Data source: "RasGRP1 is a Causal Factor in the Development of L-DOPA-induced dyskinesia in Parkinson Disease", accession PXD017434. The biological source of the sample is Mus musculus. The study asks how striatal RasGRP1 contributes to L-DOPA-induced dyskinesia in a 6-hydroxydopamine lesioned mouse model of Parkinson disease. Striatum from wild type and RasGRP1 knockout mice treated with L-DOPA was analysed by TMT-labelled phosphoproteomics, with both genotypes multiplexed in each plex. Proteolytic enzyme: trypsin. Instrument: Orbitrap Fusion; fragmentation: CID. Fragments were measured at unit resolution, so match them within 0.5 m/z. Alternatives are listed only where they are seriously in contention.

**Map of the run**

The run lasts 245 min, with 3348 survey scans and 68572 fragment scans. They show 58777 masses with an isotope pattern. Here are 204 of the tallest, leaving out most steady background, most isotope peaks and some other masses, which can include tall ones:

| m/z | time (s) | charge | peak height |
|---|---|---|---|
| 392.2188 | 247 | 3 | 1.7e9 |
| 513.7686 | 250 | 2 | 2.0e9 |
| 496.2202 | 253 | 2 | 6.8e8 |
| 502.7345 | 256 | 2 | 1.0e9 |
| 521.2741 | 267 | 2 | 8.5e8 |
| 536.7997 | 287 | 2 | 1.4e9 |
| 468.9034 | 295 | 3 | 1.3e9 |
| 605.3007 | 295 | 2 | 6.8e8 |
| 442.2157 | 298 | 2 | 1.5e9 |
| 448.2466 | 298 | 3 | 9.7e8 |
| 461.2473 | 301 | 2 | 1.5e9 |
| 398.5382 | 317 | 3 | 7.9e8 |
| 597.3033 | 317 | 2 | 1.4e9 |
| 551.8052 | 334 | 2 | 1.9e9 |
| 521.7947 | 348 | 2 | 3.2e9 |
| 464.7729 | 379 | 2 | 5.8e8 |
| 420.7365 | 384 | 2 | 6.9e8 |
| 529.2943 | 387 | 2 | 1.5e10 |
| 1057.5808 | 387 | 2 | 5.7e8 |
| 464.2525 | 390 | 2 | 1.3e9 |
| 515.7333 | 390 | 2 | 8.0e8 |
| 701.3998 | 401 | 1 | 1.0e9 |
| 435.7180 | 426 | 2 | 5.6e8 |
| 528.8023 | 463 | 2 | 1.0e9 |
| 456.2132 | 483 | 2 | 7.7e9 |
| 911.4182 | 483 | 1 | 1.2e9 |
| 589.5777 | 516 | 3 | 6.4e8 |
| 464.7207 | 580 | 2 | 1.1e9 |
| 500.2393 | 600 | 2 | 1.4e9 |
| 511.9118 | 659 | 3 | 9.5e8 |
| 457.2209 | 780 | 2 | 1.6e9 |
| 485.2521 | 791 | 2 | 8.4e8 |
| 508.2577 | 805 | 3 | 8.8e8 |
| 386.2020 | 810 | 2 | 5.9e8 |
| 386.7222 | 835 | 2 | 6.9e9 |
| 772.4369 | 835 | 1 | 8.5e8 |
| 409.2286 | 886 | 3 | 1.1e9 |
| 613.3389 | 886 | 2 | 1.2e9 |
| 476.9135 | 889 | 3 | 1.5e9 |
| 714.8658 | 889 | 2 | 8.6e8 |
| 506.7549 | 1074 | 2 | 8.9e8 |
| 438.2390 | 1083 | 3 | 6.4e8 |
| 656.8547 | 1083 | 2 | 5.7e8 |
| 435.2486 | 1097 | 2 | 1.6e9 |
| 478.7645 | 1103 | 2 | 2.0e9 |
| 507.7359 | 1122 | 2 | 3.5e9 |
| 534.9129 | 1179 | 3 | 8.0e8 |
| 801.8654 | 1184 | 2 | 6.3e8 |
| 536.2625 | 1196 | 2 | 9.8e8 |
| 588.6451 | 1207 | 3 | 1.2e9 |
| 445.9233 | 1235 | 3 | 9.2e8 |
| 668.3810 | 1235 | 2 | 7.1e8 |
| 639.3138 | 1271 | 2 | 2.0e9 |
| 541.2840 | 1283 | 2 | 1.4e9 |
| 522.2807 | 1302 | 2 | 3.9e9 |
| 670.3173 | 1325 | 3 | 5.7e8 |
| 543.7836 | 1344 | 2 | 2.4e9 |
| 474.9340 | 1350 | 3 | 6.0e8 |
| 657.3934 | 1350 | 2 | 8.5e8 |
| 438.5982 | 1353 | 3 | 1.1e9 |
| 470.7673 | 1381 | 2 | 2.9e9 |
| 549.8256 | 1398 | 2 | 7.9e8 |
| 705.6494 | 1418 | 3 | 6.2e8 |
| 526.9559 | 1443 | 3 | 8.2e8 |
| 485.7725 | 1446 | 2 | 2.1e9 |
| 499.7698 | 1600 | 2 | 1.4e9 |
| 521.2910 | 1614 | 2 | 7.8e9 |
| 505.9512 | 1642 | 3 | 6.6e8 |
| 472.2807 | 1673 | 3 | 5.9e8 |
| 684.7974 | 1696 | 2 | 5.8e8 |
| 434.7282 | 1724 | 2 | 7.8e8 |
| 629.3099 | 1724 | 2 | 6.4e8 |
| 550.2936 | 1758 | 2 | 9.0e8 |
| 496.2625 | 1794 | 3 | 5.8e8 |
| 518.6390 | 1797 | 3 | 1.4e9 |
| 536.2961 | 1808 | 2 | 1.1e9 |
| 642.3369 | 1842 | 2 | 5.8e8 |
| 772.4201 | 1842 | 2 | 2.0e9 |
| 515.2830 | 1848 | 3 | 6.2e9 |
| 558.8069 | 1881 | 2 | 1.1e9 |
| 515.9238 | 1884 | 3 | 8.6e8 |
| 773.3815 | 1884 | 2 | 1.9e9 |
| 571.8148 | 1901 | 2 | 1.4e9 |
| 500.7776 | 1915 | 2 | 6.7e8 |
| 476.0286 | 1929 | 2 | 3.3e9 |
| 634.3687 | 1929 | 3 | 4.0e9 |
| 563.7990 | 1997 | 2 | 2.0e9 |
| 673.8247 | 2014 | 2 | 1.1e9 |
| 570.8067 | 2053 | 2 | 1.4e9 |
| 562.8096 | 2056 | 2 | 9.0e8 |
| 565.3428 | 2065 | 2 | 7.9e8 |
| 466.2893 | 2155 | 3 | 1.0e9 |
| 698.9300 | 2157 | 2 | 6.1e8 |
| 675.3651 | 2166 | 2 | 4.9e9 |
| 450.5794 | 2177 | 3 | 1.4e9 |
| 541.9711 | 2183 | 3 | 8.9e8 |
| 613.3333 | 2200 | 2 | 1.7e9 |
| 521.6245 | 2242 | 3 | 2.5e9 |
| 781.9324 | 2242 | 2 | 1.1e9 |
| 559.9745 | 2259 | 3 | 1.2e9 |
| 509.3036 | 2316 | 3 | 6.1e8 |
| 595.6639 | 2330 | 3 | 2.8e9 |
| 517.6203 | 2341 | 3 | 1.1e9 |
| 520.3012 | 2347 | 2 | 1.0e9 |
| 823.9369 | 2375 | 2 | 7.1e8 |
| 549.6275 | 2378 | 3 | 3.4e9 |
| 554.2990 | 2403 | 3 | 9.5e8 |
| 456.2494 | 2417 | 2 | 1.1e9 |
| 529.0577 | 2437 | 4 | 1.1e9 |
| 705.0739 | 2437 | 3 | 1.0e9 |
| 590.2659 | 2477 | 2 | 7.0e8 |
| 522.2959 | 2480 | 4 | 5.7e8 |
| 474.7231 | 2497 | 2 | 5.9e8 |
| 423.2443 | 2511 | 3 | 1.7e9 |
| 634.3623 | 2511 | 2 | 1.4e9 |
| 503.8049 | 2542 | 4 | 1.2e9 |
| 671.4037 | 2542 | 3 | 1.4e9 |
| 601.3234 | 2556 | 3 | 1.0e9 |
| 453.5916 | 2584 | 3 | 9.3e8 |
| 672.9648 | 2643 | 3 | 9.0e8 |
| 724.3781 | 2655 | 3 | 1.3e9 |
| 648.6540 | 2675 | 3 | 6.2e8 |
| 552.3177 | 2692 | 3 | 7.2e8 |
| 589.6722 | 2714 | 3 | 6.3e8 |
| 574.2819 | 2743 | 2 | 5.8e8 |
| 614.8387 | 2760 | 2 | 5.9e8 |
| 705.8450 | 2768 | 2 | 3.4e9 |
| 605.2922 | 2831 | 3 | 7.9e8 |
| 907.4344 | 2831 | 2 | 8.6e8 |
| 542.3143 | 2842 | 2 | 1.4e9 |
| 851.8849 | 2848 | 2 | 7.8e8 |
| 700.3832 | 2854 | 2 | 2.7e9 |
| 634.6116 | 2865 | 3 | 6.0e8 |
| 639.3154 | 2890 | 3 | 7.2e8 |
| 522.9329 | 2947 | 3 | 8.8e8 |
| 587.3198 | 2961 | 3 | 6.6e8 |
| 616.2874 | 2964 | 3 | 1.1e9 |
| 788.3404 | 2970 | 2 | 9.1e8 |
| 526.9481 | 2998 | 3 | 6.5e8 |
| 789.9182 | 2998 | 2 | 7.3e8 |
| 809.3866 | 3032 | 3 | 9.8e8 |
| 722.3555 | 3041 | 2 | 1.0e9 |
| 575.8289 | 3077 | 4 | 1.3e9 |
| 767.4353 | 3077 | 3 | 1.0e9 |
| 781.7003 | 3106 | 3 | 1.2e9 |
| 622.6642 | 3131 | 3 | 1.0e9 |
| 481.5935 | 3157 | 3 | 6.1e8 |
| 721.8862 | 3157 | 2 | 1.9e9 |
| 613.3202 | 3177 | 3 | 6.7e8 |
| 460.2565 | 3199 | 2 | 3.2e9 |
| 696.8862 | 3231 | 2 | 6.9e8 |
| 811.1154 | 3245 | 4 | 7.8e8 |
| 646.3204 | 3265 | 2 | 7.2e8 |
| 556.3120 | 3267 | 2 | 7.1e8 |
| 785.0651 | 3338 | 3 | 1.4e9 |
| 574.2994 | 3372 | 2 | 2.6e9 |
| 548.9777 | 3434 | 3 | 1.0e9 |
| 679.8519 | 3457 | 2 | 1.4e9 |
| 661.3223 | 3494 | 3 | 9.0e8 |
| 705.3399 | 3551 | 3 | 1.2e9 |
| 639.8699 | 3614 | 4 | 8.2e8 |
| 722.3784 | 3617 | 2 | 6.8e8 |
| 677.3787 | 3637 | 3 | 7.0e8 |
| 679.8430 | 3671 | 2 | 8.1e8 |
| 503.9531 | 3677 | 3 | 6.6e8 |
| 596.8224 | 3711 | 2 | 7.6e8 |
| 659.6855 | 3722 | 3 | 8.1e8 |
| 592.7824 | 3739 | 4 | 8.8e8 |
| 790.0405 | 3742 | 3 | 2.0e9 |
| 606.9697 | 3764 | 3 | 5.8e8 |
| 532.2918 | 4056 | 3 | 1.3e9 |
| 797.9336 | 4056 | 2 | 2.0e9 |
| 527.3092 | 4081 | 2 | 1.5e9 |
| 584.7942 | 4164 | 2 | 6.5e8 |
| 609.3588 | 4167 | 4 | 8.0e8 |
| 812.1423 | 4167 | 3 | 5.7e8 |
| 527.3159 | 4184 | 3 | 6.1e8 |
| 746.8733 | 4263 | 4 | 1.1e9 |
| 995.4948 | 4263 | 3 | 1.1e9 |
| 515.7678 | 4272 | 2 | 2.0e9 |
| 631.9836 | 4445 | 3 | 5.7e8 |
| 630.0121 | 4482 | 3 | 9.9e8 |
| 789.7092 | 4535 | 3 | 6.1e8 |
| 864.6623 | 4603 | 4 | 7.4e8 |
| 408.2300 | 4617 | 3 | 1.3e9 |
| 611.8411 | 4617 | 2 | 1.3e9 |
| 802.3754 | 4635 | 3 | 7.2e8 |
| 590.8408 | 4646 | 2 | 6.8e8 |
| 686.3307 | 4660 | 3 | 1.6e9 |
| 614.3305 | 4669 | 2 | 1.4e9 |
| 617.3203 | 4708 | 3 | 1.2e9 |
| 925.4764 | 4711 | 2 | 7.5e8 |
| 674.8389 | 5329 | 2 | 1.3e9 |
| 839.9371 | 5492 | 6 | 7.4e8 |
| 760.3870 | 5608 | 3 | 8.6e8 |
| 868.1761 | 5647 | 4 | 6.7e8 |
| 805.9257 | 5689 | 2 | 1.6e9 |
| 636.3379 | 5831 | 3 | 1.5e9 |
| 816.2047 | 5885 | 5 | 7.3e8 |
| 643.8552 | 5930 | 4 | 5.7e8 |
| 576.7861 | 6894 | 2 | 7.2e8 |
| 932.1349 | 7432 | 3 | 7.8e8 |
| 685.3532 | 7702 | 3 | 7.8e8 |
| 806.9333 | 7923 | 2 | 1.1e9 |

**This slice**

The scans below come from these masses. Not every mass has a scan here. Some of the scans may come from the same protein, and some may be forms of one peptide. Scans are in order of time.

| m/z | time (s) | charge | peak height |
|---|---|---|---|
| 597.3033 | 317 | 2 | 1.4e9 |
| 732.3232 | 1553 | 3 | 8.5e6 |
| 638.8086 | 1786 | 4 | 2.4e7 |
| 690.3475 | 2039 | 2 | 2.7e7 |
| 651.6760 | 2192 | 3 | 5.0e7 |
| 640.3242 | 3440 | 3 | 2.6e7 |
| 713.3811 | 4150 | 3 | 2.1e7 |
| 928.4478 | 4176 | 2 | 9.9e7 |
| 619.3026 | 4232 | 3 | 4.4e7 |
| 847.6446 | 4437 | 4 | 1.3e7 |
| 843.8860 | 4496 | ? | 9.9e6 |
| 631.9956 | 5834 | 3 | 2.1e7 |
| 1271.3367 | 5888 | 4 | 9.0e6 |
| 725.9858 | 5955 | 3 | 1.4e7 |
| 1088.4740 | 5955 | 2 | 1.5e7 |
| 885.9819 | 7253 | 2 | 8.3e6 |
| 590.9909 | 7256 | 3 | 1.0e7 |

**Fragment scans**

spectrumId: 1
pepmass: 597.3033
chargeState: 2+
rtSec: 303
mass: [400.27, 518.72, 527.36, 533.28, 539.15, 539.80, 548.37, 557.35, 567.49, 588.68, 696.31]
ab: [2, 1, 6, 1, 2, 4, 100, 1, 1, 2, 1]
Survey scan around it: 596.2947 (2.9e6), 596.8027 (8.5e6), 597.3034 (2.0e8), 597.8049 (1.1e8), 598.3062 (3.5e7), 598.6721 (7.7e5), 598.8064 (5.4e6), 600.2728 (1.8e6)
Likeliest peptide: [+229.1629]-GRPSS[+79.9663]PQR - 75%; or [+229.1629]-GRPS[+79.9663]SPQR - 10%
Localization is not certain.
Fragment matches, assuming the first:
b5-H3PO4	696.31
prec-H3PO4++	548.37

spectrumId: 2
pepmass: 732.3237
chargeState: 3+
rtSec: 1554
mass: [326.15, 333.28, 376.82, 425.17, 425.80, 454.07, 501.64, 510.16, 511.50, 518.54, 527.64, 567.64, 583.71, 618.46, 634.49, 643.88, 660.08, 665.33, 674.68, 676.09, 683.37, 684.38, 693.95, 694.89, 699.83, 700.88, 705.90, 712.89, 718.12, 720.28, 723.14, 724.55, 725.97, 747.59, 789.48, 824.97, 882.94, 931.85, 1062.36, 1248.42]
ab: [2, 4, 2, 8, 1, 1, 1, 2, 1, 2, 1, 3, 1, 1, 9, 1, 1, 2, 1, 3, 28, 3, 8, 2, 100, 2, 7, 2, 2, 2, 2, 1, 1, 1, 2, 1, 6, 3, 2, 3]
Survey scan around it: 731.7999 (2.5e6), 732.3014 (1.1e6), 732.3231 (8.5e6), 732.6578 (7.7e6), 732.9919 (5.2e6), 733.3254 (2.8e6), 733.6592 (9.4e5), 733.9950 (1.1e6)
Likeliest peptide: [+229.1629]-QHRES[+79.9663]GEGEEEVADSAR - 99%
Fragment matches:
y3	333.28
y12	1248.42
b14++	931.85
b3-NH3	634.49
b5-H3PO4++	425.17
b10-H3PO4++	676.09
b14-H3PO4++	882.94
prec-H3PO4+++	699.83

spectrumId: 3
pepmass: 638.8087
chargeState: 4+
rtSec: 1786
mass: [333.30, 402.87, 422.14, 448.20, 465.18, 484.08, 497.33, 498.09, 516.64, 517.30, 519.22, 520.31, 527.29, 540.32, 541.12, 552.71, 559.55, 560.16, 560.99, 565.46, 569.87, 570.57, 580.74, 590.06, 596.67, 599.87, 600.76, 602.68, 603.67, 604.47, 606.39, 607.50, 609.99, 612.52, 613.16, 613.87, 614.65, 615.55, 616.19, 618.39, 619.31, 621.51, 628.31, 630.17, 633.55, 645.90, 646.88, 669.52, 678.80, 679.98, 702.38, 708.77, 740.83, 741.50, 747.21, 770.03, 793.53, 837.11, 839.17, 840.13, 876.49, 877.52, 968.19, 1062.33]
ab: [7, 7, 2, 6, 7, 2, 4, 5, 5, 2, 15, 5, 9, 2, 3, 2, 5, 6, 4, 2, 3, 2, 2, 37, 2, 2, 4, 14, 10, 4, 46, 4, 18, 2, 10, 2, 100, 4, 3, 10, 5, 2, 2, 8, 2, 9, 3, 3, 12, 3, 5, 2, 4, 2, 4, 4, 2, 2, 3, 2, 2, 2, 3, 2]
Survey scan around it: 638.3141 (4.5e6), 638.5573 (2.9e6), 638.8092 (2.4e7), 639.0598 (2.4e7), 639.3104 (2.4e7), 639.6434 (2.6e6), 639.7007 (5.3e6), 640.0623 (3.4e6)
Likeliest peptide: [+229.1629]-K[+229.1629]QHRES[+79.9663]GEGEEEVADSAR - 99%
Fragment matches:
y3	333.30
y4	448.20
y5	519.22
y6	618.39
y8	876.49
b11+++	602.68
b12+++	645.90
b13+++	678.80
b10-H3PO4+++	527.29
prec-H3PO4++++	614.65
y5 isotope	520.31

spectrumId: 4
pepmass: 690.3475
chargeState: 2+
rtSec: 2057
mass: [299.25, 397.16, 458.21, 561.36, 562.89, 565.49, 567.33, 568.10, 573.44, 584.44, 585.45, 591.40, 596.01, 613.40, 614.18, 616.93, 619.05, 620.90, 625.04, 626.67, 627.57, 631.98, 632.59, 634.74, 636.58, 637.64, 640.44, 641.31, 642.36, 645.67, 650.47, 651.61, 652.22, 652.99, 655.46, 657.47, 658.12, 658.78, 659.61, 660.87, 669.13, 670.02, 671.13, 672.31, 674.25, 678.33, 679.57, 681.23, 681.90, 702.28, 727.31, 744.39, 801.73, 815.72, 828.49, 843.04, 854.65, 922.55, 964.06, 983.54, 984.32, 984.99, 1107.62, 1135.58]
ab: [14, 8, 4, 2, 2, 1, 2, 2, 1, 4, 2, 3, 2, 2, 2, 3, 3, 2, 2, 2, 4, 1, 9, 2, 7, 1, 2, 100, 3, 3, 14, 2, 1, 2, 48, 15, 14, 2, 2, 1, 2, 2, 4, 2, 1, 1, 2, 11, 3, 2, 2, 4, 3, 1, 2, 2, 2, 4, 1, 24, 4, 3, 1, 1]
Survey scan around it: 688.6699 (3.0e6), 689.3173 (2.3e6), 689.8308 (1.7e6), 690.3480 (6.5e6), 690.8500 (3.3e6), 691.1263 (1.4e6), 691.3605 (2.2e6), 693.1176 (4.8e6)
Likeliest peptide: [+229.1629]-S[+79.9663]PAASQAPVSR - 99%
Fragment matches:
y4	458.21
y6	657.47
y7	744.39
y10	983.54
b1	397.16
b7	922.55
y6-NH3	640.44
b10-H3PO4	1107.62
prec-H3PO4++	641.31
prec-H2O++	681.23

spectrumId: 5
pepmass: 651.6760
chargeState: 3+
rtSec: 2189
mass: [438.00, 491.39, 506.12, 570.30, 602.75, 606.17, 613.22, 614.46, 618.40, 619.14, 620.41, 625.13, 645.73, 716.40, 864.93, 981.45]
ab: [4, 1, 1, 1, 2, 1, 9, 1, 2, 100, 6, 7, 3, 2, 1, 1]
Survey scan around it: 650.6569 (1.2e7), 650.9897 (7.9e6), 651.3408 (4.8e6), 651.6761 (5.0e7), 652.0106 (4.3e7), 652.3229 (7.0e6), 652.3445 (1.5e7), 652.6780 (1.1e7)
Likeliest peptide: [+229.1629]-K[+229.1629]SMS[+79.9663]HQAAIASQR - 50%; or [+229.1629]-K[+229.1629]S[+79.9663]MSHQAAIASQR - 40%
Localization is not certain.
Fragment matches, assuming the first:
y7	716.40
b4-H3PO4++	438.00
prec-H3PO4+++	619.14

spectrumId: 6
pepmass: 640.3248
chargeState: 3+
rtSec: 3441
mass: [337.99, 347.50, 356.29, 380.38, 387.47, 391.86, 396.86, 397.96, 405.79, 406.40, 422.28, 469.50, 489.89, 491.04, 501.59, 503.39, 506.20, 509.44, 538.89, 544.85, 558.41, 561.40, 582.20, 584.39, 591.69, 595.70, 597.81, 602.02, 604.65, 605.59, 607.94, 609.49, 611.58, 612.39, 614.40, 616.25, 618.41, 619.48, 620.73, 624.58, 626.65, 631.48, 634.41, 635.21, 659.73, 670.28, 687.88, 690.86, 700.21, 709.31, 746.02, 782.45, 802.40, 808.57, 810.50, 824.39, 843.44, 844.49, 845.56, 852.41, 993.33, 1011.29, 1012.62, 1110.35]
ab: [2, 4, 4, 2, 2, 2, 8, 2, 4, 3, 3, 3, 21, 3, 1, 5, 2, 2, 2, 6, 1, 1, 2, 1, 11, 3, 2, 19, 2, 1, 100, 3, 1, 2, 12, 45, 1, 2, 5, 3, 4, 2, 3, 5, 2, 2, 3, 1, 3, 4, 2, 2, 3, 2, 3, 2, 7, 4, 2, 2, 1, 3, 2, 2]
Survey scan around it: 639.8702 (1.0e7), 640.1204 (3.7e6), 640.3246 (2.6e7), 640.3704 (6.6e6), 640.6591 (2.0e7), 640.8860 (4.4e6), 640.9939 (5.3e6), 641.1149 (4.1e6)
Likeliest peptide: [+229.1629]-TVGHSVVS[+79.9663]PQDTVQR - 99%
Fragment matches:
y4	503.39
y7	843.44
y7++	422.28
b6	810.50
b6-H2O++	396.86
b8-H3PO4++	489.89
prec-H3PO4+++	607.94
y7 isotope	844.49

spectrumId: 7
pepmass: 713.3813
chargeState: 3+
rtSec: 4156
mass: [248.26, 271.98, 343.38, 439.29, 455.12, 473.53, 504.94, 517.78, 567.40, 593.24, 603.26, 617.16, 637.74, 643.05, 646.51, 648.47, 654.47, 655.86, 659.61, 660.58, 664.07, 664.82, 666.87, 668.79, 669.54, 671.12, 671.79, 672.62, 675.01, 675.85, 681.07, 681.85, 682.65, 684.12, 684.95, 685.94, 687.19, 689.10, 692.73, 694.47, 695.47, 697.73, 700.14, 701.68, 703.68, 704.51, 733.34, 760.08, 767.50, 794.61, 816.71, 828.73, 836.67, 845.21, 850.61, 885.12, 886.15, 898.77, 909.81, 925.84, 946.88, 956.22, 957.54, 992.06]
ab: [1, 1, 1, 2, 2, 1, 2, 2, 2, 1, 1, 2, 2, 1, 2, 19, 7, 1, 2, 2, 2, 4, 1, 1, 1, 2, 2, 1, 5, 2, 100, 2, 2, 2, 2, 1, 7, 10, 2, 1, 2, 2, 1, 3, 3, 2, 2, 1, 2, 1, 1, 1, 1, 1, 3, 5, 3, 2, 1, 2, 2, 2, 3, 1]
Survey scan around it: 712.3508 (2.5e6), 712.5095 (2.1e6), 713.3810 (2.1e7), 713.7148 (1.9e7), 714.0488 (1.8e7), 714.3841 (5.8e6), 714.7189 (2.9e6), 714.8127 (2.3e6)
Likeliest peptide: [+229.1629]-LPGNRPTS[+79.9663]PK[+229.1629]IS[+79.9663]PR - 85%; or [+229.1629]-LPGNRPT[+79.9663]SPK[+229.1629]IS[+79.9663]PR - 10%
Localization is not certain.
Fragment matches, assuming the first:
b8-H3PO4++	517.78
b12-H3PO4++	885.12
prec-H3PO4+++	681.07

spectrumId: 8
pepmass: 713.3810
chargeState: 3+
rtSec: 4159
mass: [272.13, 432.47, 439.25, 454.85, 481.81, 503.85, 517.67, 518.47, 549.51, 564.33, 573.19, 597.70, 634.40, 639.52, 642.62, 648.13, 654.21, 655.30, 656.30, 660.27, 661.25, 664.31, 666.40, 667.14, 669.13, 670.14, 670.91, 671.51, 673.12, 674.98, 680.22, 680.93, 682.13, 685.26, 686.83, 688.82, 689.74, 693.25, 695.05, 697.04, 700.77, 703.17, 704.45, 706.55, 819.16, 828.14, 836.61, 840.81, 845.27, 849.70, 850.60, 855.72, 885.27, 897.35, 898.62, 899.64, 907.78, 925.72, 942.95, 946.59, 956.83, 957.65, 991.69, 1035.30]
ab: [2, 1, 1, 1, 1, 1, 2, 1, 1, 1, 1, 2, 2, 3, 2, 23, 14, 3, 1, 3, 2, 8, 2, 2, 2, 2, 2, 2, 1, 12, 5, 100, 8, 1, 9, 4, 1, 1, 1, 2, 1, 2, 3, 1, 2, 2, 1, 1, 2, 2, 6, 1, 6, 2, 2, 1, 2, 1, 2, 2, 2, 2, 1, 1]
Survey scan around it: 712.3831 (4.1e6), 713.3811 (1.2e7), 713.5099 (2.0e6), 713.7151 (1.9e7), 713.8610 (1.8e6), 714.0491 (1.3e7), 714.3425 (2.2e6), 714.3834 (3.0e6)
Likeliest peptide: [+229.1629]-LPGNRPTS[+79.9663]PK[+229.1629]IS[+79.9663]PR - 90%; or [+229.1629]-LPGNRPT[+79.9663]SPK[+229.1629]IS[+79.9663]PR - 10%
Localization is not certain.
Fragment matches, assuming the first:
y2	272.13
y9++	686.83
b12-H3PO4++	885.27
prec-H3PO4+++	680.93

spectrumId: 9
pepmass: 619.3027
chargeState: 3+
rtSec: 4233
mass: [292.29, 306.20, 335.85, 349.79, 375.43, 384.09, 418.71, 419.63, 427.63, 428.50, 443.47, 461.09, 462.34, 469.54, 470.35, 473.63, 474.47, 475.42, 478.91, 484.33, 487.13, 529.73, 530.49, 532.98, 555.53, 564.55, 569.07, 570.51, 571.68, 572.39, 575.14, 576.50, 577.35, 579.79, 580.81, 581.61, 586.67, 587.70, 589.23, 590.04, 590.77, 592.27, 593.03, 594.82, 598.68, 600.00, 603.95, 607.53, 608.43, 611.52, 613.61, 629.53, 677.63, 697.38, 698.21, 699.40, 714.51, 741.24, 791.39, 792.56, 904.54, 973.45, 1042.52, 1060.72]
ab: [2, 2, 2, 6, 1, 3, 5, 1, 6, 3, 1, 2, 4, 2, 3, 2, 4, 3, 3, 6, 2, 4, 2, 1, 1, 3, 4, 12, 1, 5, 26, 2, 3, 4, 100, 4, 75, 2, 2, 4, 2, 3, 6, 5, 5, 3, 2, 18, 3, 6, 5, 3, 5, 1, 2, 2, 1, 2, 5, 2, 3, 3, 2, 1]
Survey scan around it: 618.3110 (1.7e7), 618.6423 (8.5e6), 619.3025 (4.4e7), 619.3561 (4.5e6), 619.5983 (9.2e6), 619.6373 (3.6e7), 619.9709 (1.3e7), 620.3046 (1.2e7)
Likeliest peptide: [+229.1629]-LMHSSS[+79.9663]LNNTSISR - 50%; or [+229.1629]-LMHSS[+79.9663]SLNNTSISR - 45%
Localization is not certain.
Fragment matches, assuming the first:
y4	462.34
y6	677.63
y8	904.54
b2	474.47
b3	611.52
y10-H3PO4	1060.72
b7-H3PO4++	484.33
b9-H3PO4++	598.68
prec-H3PO4+++	586.67

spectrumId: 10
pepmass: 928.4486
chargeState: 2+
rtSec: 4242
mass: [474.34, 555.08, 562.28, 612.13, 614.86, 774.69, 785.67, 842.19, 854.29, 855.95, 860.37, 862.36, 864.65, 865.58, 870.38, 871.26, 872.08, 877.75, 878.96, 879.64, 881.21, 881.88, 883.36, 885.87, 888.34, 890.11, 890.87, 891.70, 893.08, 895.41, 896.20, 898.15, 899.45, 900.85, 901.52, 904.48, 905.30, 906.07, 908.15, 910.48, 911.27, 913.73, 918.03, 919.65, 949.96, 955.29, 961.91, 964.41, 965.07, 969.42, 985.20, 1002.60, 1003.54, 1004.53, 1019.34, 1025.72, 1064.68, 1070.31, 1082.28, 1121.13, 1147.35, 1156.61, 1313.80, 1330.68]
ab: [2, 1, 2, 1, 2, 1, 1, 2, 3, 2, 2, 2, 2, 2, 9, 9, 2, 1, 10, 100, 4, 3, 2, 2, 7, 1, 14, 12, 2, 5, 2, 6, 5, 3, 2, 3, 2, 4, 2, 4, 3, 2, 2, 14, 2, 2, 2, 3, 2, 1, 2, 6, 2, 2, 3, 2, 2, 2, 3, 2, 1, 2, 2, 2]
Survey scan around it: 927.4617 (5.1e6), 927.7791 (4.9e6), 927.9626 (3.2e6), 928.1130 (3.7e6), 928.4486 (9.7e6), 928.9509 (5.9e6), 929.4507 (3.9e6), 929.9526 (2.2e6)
Likeliest peptide: [+229.1629]-LMHS[+79.9663]SSLNNTSISR - 20%; or [+229.1629]-LMHSSS[+79.9663]LNNTSISR - 20%; or [+229.1629]-LMHSSSLNNTS[+79.9663]ISR - 15%; or [+229.1629]-LMHSSSLNNTSIS[+79.9663]R - 15%; or something unlisted - 30%
Localization is not certain.
Fragment matches, assuming the first:
y8	904.48
b6-H3PO4	854.29
prec-H3PO4++	879.64
prec-H2O++	919.65
y8 isotope	905.30

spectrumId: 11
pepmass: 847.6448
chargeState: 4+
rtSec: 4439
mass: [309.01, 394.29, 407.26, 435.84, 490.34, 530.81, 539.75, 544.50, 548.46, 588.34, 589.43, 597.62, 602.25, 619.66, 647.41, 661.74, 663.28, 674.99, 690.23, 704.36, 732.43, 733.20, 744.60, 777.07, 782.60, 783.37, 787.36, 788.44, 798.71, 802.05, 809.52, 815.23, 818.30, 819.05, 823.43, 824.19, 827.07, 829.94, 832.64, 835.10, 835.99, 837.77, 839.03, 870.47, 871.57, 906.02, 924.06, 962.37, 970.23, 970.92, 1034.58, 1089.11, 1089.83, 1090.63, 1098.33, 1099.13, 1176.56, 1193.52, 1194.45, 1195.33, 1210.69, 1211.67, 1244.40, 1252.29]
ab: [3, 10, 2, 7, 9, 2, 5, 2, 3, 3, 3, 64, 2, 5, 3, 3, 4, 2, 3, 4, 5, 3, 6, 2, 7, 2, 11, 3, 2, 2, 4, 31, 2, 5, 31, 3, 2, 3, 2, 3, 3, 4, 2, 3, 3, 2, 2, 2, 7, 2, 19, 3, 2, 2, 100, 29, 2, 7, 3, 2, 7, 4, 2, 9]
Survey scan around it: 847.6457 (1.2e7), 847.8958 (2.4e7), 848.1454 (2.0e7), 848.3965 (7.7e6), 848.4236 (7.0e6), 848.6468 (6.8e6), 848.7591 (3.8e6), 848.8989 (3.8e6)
Likeliest peptide: [+229.1629]-MQVDQEEPHTEEQQQQPQT[+79.9663]PAENK[+229.1629] - 99%
Fragment matches:
y2	490.34
y5	787.36
y5++	394.29
y8	1193.52
y8++	597.62
b3	588.34
b16++	1098.33
b18++	1210.69
y6-H3PO4	870.47
y6-H3PO4++	435.84
y8-H3PO4++	548.46
b19-H3PO4++	1252.29
prec-H3PO4++++	823.43
y5 isotope	788.44
y8 isotope	1194.45

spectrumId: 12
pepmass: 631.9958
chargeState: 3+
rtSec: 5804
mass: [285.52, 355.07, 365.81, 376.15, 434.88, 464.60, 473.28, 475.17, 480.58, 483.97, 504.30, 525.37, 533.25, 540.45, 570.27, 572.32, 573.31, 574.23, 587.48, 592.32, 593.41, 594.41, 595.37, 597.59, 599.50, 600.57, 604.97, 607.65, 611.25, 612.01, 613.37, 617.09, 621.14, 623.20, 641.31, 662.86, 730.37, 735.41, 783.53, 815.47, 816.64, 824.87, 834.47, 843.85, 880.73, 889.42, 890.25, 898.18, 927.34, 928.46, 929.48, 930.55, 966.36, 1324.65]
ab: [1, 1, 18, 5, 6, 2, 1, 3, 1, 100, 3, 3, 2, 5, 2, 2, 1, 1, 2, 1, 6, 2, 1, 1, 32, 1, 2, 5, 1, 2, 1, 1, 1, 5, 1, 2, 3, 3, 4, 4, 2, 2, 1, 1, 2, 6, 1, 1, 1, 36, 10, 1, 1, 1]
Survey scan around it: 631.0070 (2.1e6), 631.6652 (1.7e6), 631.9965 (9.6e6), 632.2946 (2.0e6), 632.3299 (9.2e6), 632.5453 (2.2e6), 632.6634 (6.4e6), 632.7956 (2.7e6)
Likeliest peptide: [+229.1629]-QNDVEIPS[+79.9663]PTQK[+229.1629] - 80%; or [+229.1629]-QNDVEIPSPT[+79.9663]QK[+229.1629] - 15%
Localization is not certain.
Fragment matches, assuming the first:
y1	376.15
y2	504.30
y6++	483.97
y7++	540.45
y8++	604.97
b5	815.47
b6	928.46
y6-H3PO4++	434.88
b3-NH3	570.27
b8-H3PO4+++	365.81
prec-H3PO4+++	599.50
b5 isotope	816.64
b6 isotope	929.48

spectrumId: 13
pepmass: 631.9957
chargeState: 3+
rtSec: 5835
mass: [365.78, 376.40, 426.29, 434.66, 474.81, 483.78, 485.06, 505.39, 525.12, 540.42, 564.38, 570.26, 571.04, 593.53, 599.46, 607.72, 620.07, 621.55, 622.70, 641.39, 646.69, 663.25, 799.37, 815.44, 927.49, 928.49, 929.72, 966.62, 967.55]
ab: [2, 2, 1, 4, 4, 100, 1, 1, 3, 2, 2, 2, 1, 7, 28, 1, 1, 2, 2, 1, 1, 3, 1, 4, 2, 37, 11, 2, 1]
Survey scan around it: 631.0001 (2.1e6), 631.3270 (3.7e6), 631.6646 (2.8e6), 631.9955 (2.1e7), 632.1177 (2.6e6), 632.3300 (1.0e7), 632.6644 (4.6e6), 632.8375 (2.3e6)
Likeliest peptide: [+229.1629]-QNDVEIPS[+79.9663]PTQK[+229.1629] - 70%; or [+229.1629]-QNDVEIPSPT[+79.9663]QK[+229.1629] - 20%
Localization is not certain.
Fragment matches, assuming the first:
y1	376.40
y6++	483.78
y7++	540.42
b5	815.44
b6	928.49
y6-H2O++	474.81
y10-H3PO4++	663.25
prec-H3PO4+++	599.46

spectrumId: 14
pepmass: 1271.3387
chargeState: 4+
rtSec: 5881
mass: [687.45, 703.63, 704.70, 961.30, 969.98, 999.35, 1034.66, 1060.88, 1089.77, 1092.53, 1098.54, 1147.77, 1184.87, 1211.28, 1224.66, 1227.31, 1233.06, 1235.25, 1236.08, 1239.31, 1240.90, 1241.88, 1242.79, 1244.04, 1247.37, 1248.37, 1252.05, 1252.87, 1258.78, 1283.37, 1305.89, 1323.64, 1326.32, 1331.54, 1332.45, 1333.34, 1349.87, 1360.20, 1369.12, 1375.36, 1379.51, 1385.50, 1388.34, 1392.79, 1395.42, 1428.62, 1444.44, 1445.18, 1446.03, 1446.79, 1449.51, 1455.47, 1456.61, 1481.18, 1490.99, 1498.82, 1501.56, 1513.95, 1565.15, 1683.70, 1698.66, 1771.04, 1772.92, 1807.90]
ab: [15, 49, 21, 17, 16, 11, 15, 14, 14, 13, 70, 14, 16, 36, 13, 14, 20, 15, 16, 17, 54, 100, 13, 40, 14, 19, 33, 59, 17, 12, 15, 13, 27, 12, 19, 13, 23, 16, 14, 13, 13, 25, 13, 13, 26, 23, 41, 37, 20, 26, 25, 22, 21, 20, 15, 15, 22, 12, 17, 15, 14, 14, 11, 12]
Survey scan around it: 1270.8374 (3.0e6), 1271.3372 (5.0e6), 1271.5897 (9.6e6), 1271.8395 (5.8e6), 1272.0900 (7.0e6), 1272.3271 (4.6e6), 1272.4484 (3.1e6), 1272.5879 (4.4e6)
Likeliest peptide: [+229.1629]-MQVDQEEPHTEEQQQQPQTPAENK[+229.1629]AESEEMETSQAGS[+79.9663]K[+229.1629] picked at isotope +1 - 40%; or [+229.1629]-MQVDQEEPHTEEQQQQPQT[+79.9663]PAENK[+229.1629]AESEEMETSQAGSK[+229.1629] picked at isotope +1 - 15%; or [+229.1629]-MQVDQEEPHTEEQQQQPQTPAENK[+229.1629]AESEEMETS[+79.9663]QAGSK[+229.1629] picked at isotope +1 - 10%; or something unlisted - 35%
Localization is not certain.
Fragment matches, assuming the first:
y9	1247.37
y20++	1331.54
y22++	1444.44
y35+++	1498.82
b9	1323.64
b14++	969.98
b28+++	1236.08
b33+++	1428.62
b36+++	1513.95
b19-H2O++	1252.05
y22-H3PO4++ or y21++	1395.42

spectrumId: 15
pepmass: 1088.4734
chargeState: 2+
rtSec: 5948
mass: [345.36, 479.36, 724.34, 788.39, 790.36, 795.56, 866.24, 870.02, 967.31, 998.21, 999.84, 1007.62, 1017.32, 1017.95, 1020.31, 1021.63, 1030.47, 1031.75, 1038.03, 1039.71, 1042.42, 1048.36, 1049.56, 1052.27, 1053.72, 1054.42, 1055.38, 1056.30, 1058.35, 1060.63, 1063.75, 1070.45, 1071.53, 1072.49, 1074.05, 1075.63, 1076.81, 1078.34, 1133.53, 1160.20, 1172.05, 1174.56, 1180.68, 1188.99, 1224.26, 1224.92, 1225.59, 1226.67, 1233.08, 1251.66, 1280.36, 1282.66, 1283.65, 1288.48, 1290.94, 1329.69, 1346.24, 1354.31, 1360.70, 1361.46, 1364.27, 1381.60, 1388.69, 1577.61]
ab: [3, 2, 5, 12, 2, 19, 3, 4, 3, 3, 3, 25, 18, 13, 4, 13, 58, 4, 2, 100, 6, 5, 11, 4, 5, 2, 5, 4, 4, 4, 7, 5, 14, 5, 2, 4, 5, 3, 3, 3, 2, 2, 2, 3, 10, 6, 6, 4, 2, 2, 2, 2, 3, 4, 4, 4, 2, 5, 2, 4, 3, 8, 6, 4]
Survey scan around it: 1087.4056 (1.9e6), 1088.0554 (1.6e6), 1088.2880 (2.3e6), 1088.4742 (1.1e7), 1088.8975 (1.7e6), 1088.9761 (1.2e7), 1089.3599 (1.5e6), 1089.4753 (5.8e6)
Likeliest peptide: [+229.1629]-DLTGGDLTS[+79.9663]PDASASSC[+57.0215]GR - 85%; or something unlisted - 15%
Fragment matches:
y4	479.36
y7	724.34
y8	795.56
y10	1007.62
y11	1174.56
y13	1388.69
b1	345.36
b6	788.39
b11	1381.60
b9-H3PO4	1071.53
b11-H3PO4	1283.65
prec-H3PO4++	1039.71
b9-H3PO4 isotope	1072.49

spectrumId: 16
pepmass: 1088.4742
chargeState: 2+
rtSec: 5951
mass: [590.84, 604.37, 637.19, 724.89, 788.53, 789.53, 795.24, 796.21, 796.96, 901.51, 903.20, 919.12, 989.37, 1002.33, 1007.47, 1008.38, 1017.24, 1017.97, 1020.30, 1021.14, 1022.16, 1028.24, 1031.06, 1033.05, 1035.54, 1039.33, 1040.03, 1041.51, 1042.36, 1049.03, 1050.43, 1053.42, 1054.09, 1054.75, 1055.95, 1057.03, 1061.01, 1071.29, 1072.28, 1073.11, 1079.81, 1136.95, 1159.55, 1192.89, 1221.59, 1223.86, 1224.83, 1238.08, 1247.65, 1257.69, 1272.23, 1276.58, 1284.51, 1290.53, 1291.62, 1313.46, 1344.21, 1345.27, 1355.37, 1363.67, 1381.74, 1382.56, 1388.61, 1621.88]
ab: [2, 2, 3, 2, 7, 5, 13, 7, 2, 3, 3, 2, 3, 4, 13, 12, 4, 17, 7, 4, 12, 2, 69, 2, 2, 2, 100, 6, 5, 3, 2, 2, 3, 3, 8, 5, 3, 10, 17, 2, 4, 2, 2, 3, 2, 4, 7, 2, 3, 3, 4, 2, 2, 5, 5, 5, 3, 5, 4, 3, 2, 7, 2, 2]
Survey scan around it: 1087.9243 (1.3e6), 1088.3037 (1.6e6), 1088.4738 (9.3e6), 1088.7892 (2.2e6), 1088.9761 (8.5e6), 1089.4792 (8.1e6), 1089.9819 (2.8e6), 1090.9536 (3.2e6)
Same precursor as scan 15 and at about the same time. The peaks in common include scan 15's b6, b11, y8, y10 and y13.
Likeliest peptide: [+229.1629]-DLTGGDLTS[+79.9663]PDASASSC[+57.0215]GR - 90%
Fragment matches:
y6	637.19
y8	795.24
y10	1007.47
y13	1388.61
b6	788.53
b7	901.51
b11	1381.74
y10-H2O	989.37
y13-H3PO4	1290.53
b9-H3PO4	1071.29
b11-H2O	1363.67
b6 isotope	789.53
y8 isotope	796.21

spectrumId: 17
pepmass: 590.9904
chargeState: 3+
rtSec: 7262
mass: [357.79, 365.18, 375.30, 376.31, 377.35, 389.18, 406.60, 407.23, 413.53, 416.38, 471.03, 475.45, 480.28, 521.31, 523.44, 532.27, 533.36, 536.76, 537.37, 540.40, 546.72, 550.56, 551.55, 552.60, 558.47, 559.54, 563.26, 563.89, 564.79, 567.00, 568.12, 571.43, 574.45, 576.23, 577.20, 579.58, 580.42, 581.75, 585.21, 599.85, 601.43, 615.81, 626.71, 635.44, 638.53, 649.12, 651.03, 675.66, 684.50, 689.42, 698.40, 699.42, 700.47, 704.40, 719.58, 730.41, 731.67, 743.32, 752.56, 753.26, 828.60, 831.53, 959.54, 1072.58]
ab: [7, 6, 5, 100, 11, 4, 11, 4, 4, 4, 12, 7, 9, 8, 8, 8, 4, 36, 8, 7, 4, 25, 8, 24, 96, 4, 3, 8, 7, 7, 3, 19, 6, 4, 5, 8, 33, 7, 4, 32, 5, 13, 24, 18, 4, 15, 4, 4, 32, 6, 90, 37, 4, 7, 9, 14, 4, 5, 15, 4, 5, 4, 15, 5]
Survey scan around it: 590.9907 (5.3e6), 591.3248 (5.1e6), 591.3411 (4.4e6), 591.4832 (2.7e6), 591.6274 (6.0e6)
Likeliest peptide: [+229.1629]-QQLMTQIS[+79.9663]GVK[+229.1629] - 99%
Fragment matches:
y1	376.31
y2	475.45
y4	699.42
y6++	471.03
y7++	521.31
b4	730.41
b5	831.53
b5++	416.38
b6	959.54
b6++	480.28
b7	1072.58
b7++	536.76
b9++	649.12
b10++	698.40
y4-H3PO4	601.43
y5-H3PO4++	357.79
b9-H3PO4++	599.85
b10-H2O++	689.42
a3 or b8-H3PO4++	571.43
prec-H3PO4+++	558.47
y1 isotope	377.35
y4 isotope	700.47

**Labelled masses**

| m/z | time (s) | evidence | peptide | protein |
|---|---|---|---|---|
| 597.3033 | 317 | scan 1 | [+229.1629]-GRPSS[+79.9663]PQR (site uncertain) | Ppp1r9a |
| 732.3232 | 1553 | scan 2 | [+229.1629]-QHRES[+79.9663]GEGEEEVADSAR | Lrrc47 |
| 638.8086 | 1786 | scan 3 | [+229.1629]-K[+229.1629]QHRES[+79.9663]GEGEEEVADSAR | Lrrc47 |
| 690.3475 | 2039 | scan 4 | [+229.1629]-S[+79.9663]PAASQAPVSR | Pde4b |
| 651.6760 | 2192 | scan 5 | [+229.1629]-K[+229.1629]SMS[+79.9663]HQAAIASQR (site uncertain) | Vps26b |
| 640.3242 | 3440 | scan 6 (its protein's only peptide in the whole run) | [+229.1629]-TVGHSVVS[+79.9663]PQDTVQR | Pmm1 (rests on one peptide) |
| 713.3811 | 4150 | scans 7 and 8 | [+229.1629]-LPGNRPTS[+79.9663]PK[+229.1629]IS[+79.9663]PR (site uncertain) | Pde4b |
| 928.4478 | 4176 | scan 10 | [+229.1629]-LMHS[+79.9663]SSLNNTSISR (only a guess) | Pde4b, if the peptide is right |
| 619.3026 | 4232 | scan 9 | [+229.1629]-LMHSSS[+79.9663]LNNTSISR (site uncertain) | Pde4b |
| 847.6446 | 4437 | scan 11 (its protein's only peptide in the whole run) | [+229.1629]-MQVDQEEPHTEEQQQQPQT[+79.9663]PAENK[+229.1629] | Hspa4 (rests on one peptide) |
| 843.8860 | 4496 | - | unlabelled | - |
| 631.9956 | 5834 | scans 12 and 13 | [+229.1629]-QNDVEIPS[+79.9663]PTQK[+229.1629] (site uncertain) | Pde4b |
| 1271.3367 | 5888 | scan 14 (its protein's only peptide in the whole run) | [+229.1629]-MQVDQEEPHTEEQQQQPQTPAENK[+229.1629]AESEEMETSQAGS[+79.9663]K[+229.1629] picked at isotope +1 (only a guess) | Hspa4, if the peptide is right (rests on one peptide) |
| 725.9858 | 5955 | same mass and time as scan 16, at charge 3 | [+229.1629]-DLTGGDLTS[+79.9663]PDASASSC[+57.0215]GR | Ppp1r9a |
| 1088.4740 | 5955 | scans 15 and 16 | [+229.1629]-DLTGGDLTS[+79.9663]PDASASSC[+57.0215]GR | Ppp1r9a |
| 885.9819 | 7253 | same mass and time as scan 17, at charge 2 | [+229.1629]-QQLMTQIS[+79.9663]GVK[+229.1629] | Pde4b |
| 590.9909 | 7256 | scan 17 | [+229.1629]-QQLMTQIS[+79.9663]GVK[+229.1629] | Pde4b |

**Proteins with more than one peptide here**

- Scans 1, 15 and 16: 2 peptides of Neurabin-1 (Ppp1r9a, H3BJD6). These scans cover residues 91-98 and 364-382 of its 1292 residues.
- Scans 2 and 3: 2 peptides of Leucine-rich repeat-containing protein 47 (Lrrc47, Q505F5). These scans cover residues 288-305 of its 581 residues.
- Scans 4, 7, 8, 9, 12, 13 and 17: 5 peptides of Phosphodiesterase (Pde4b, Q8VBU5). These scans cover residues 35-48, 182-192, 268-279, 287-297 and 299-312 of its 721 residues. Scan 10 may belong here too.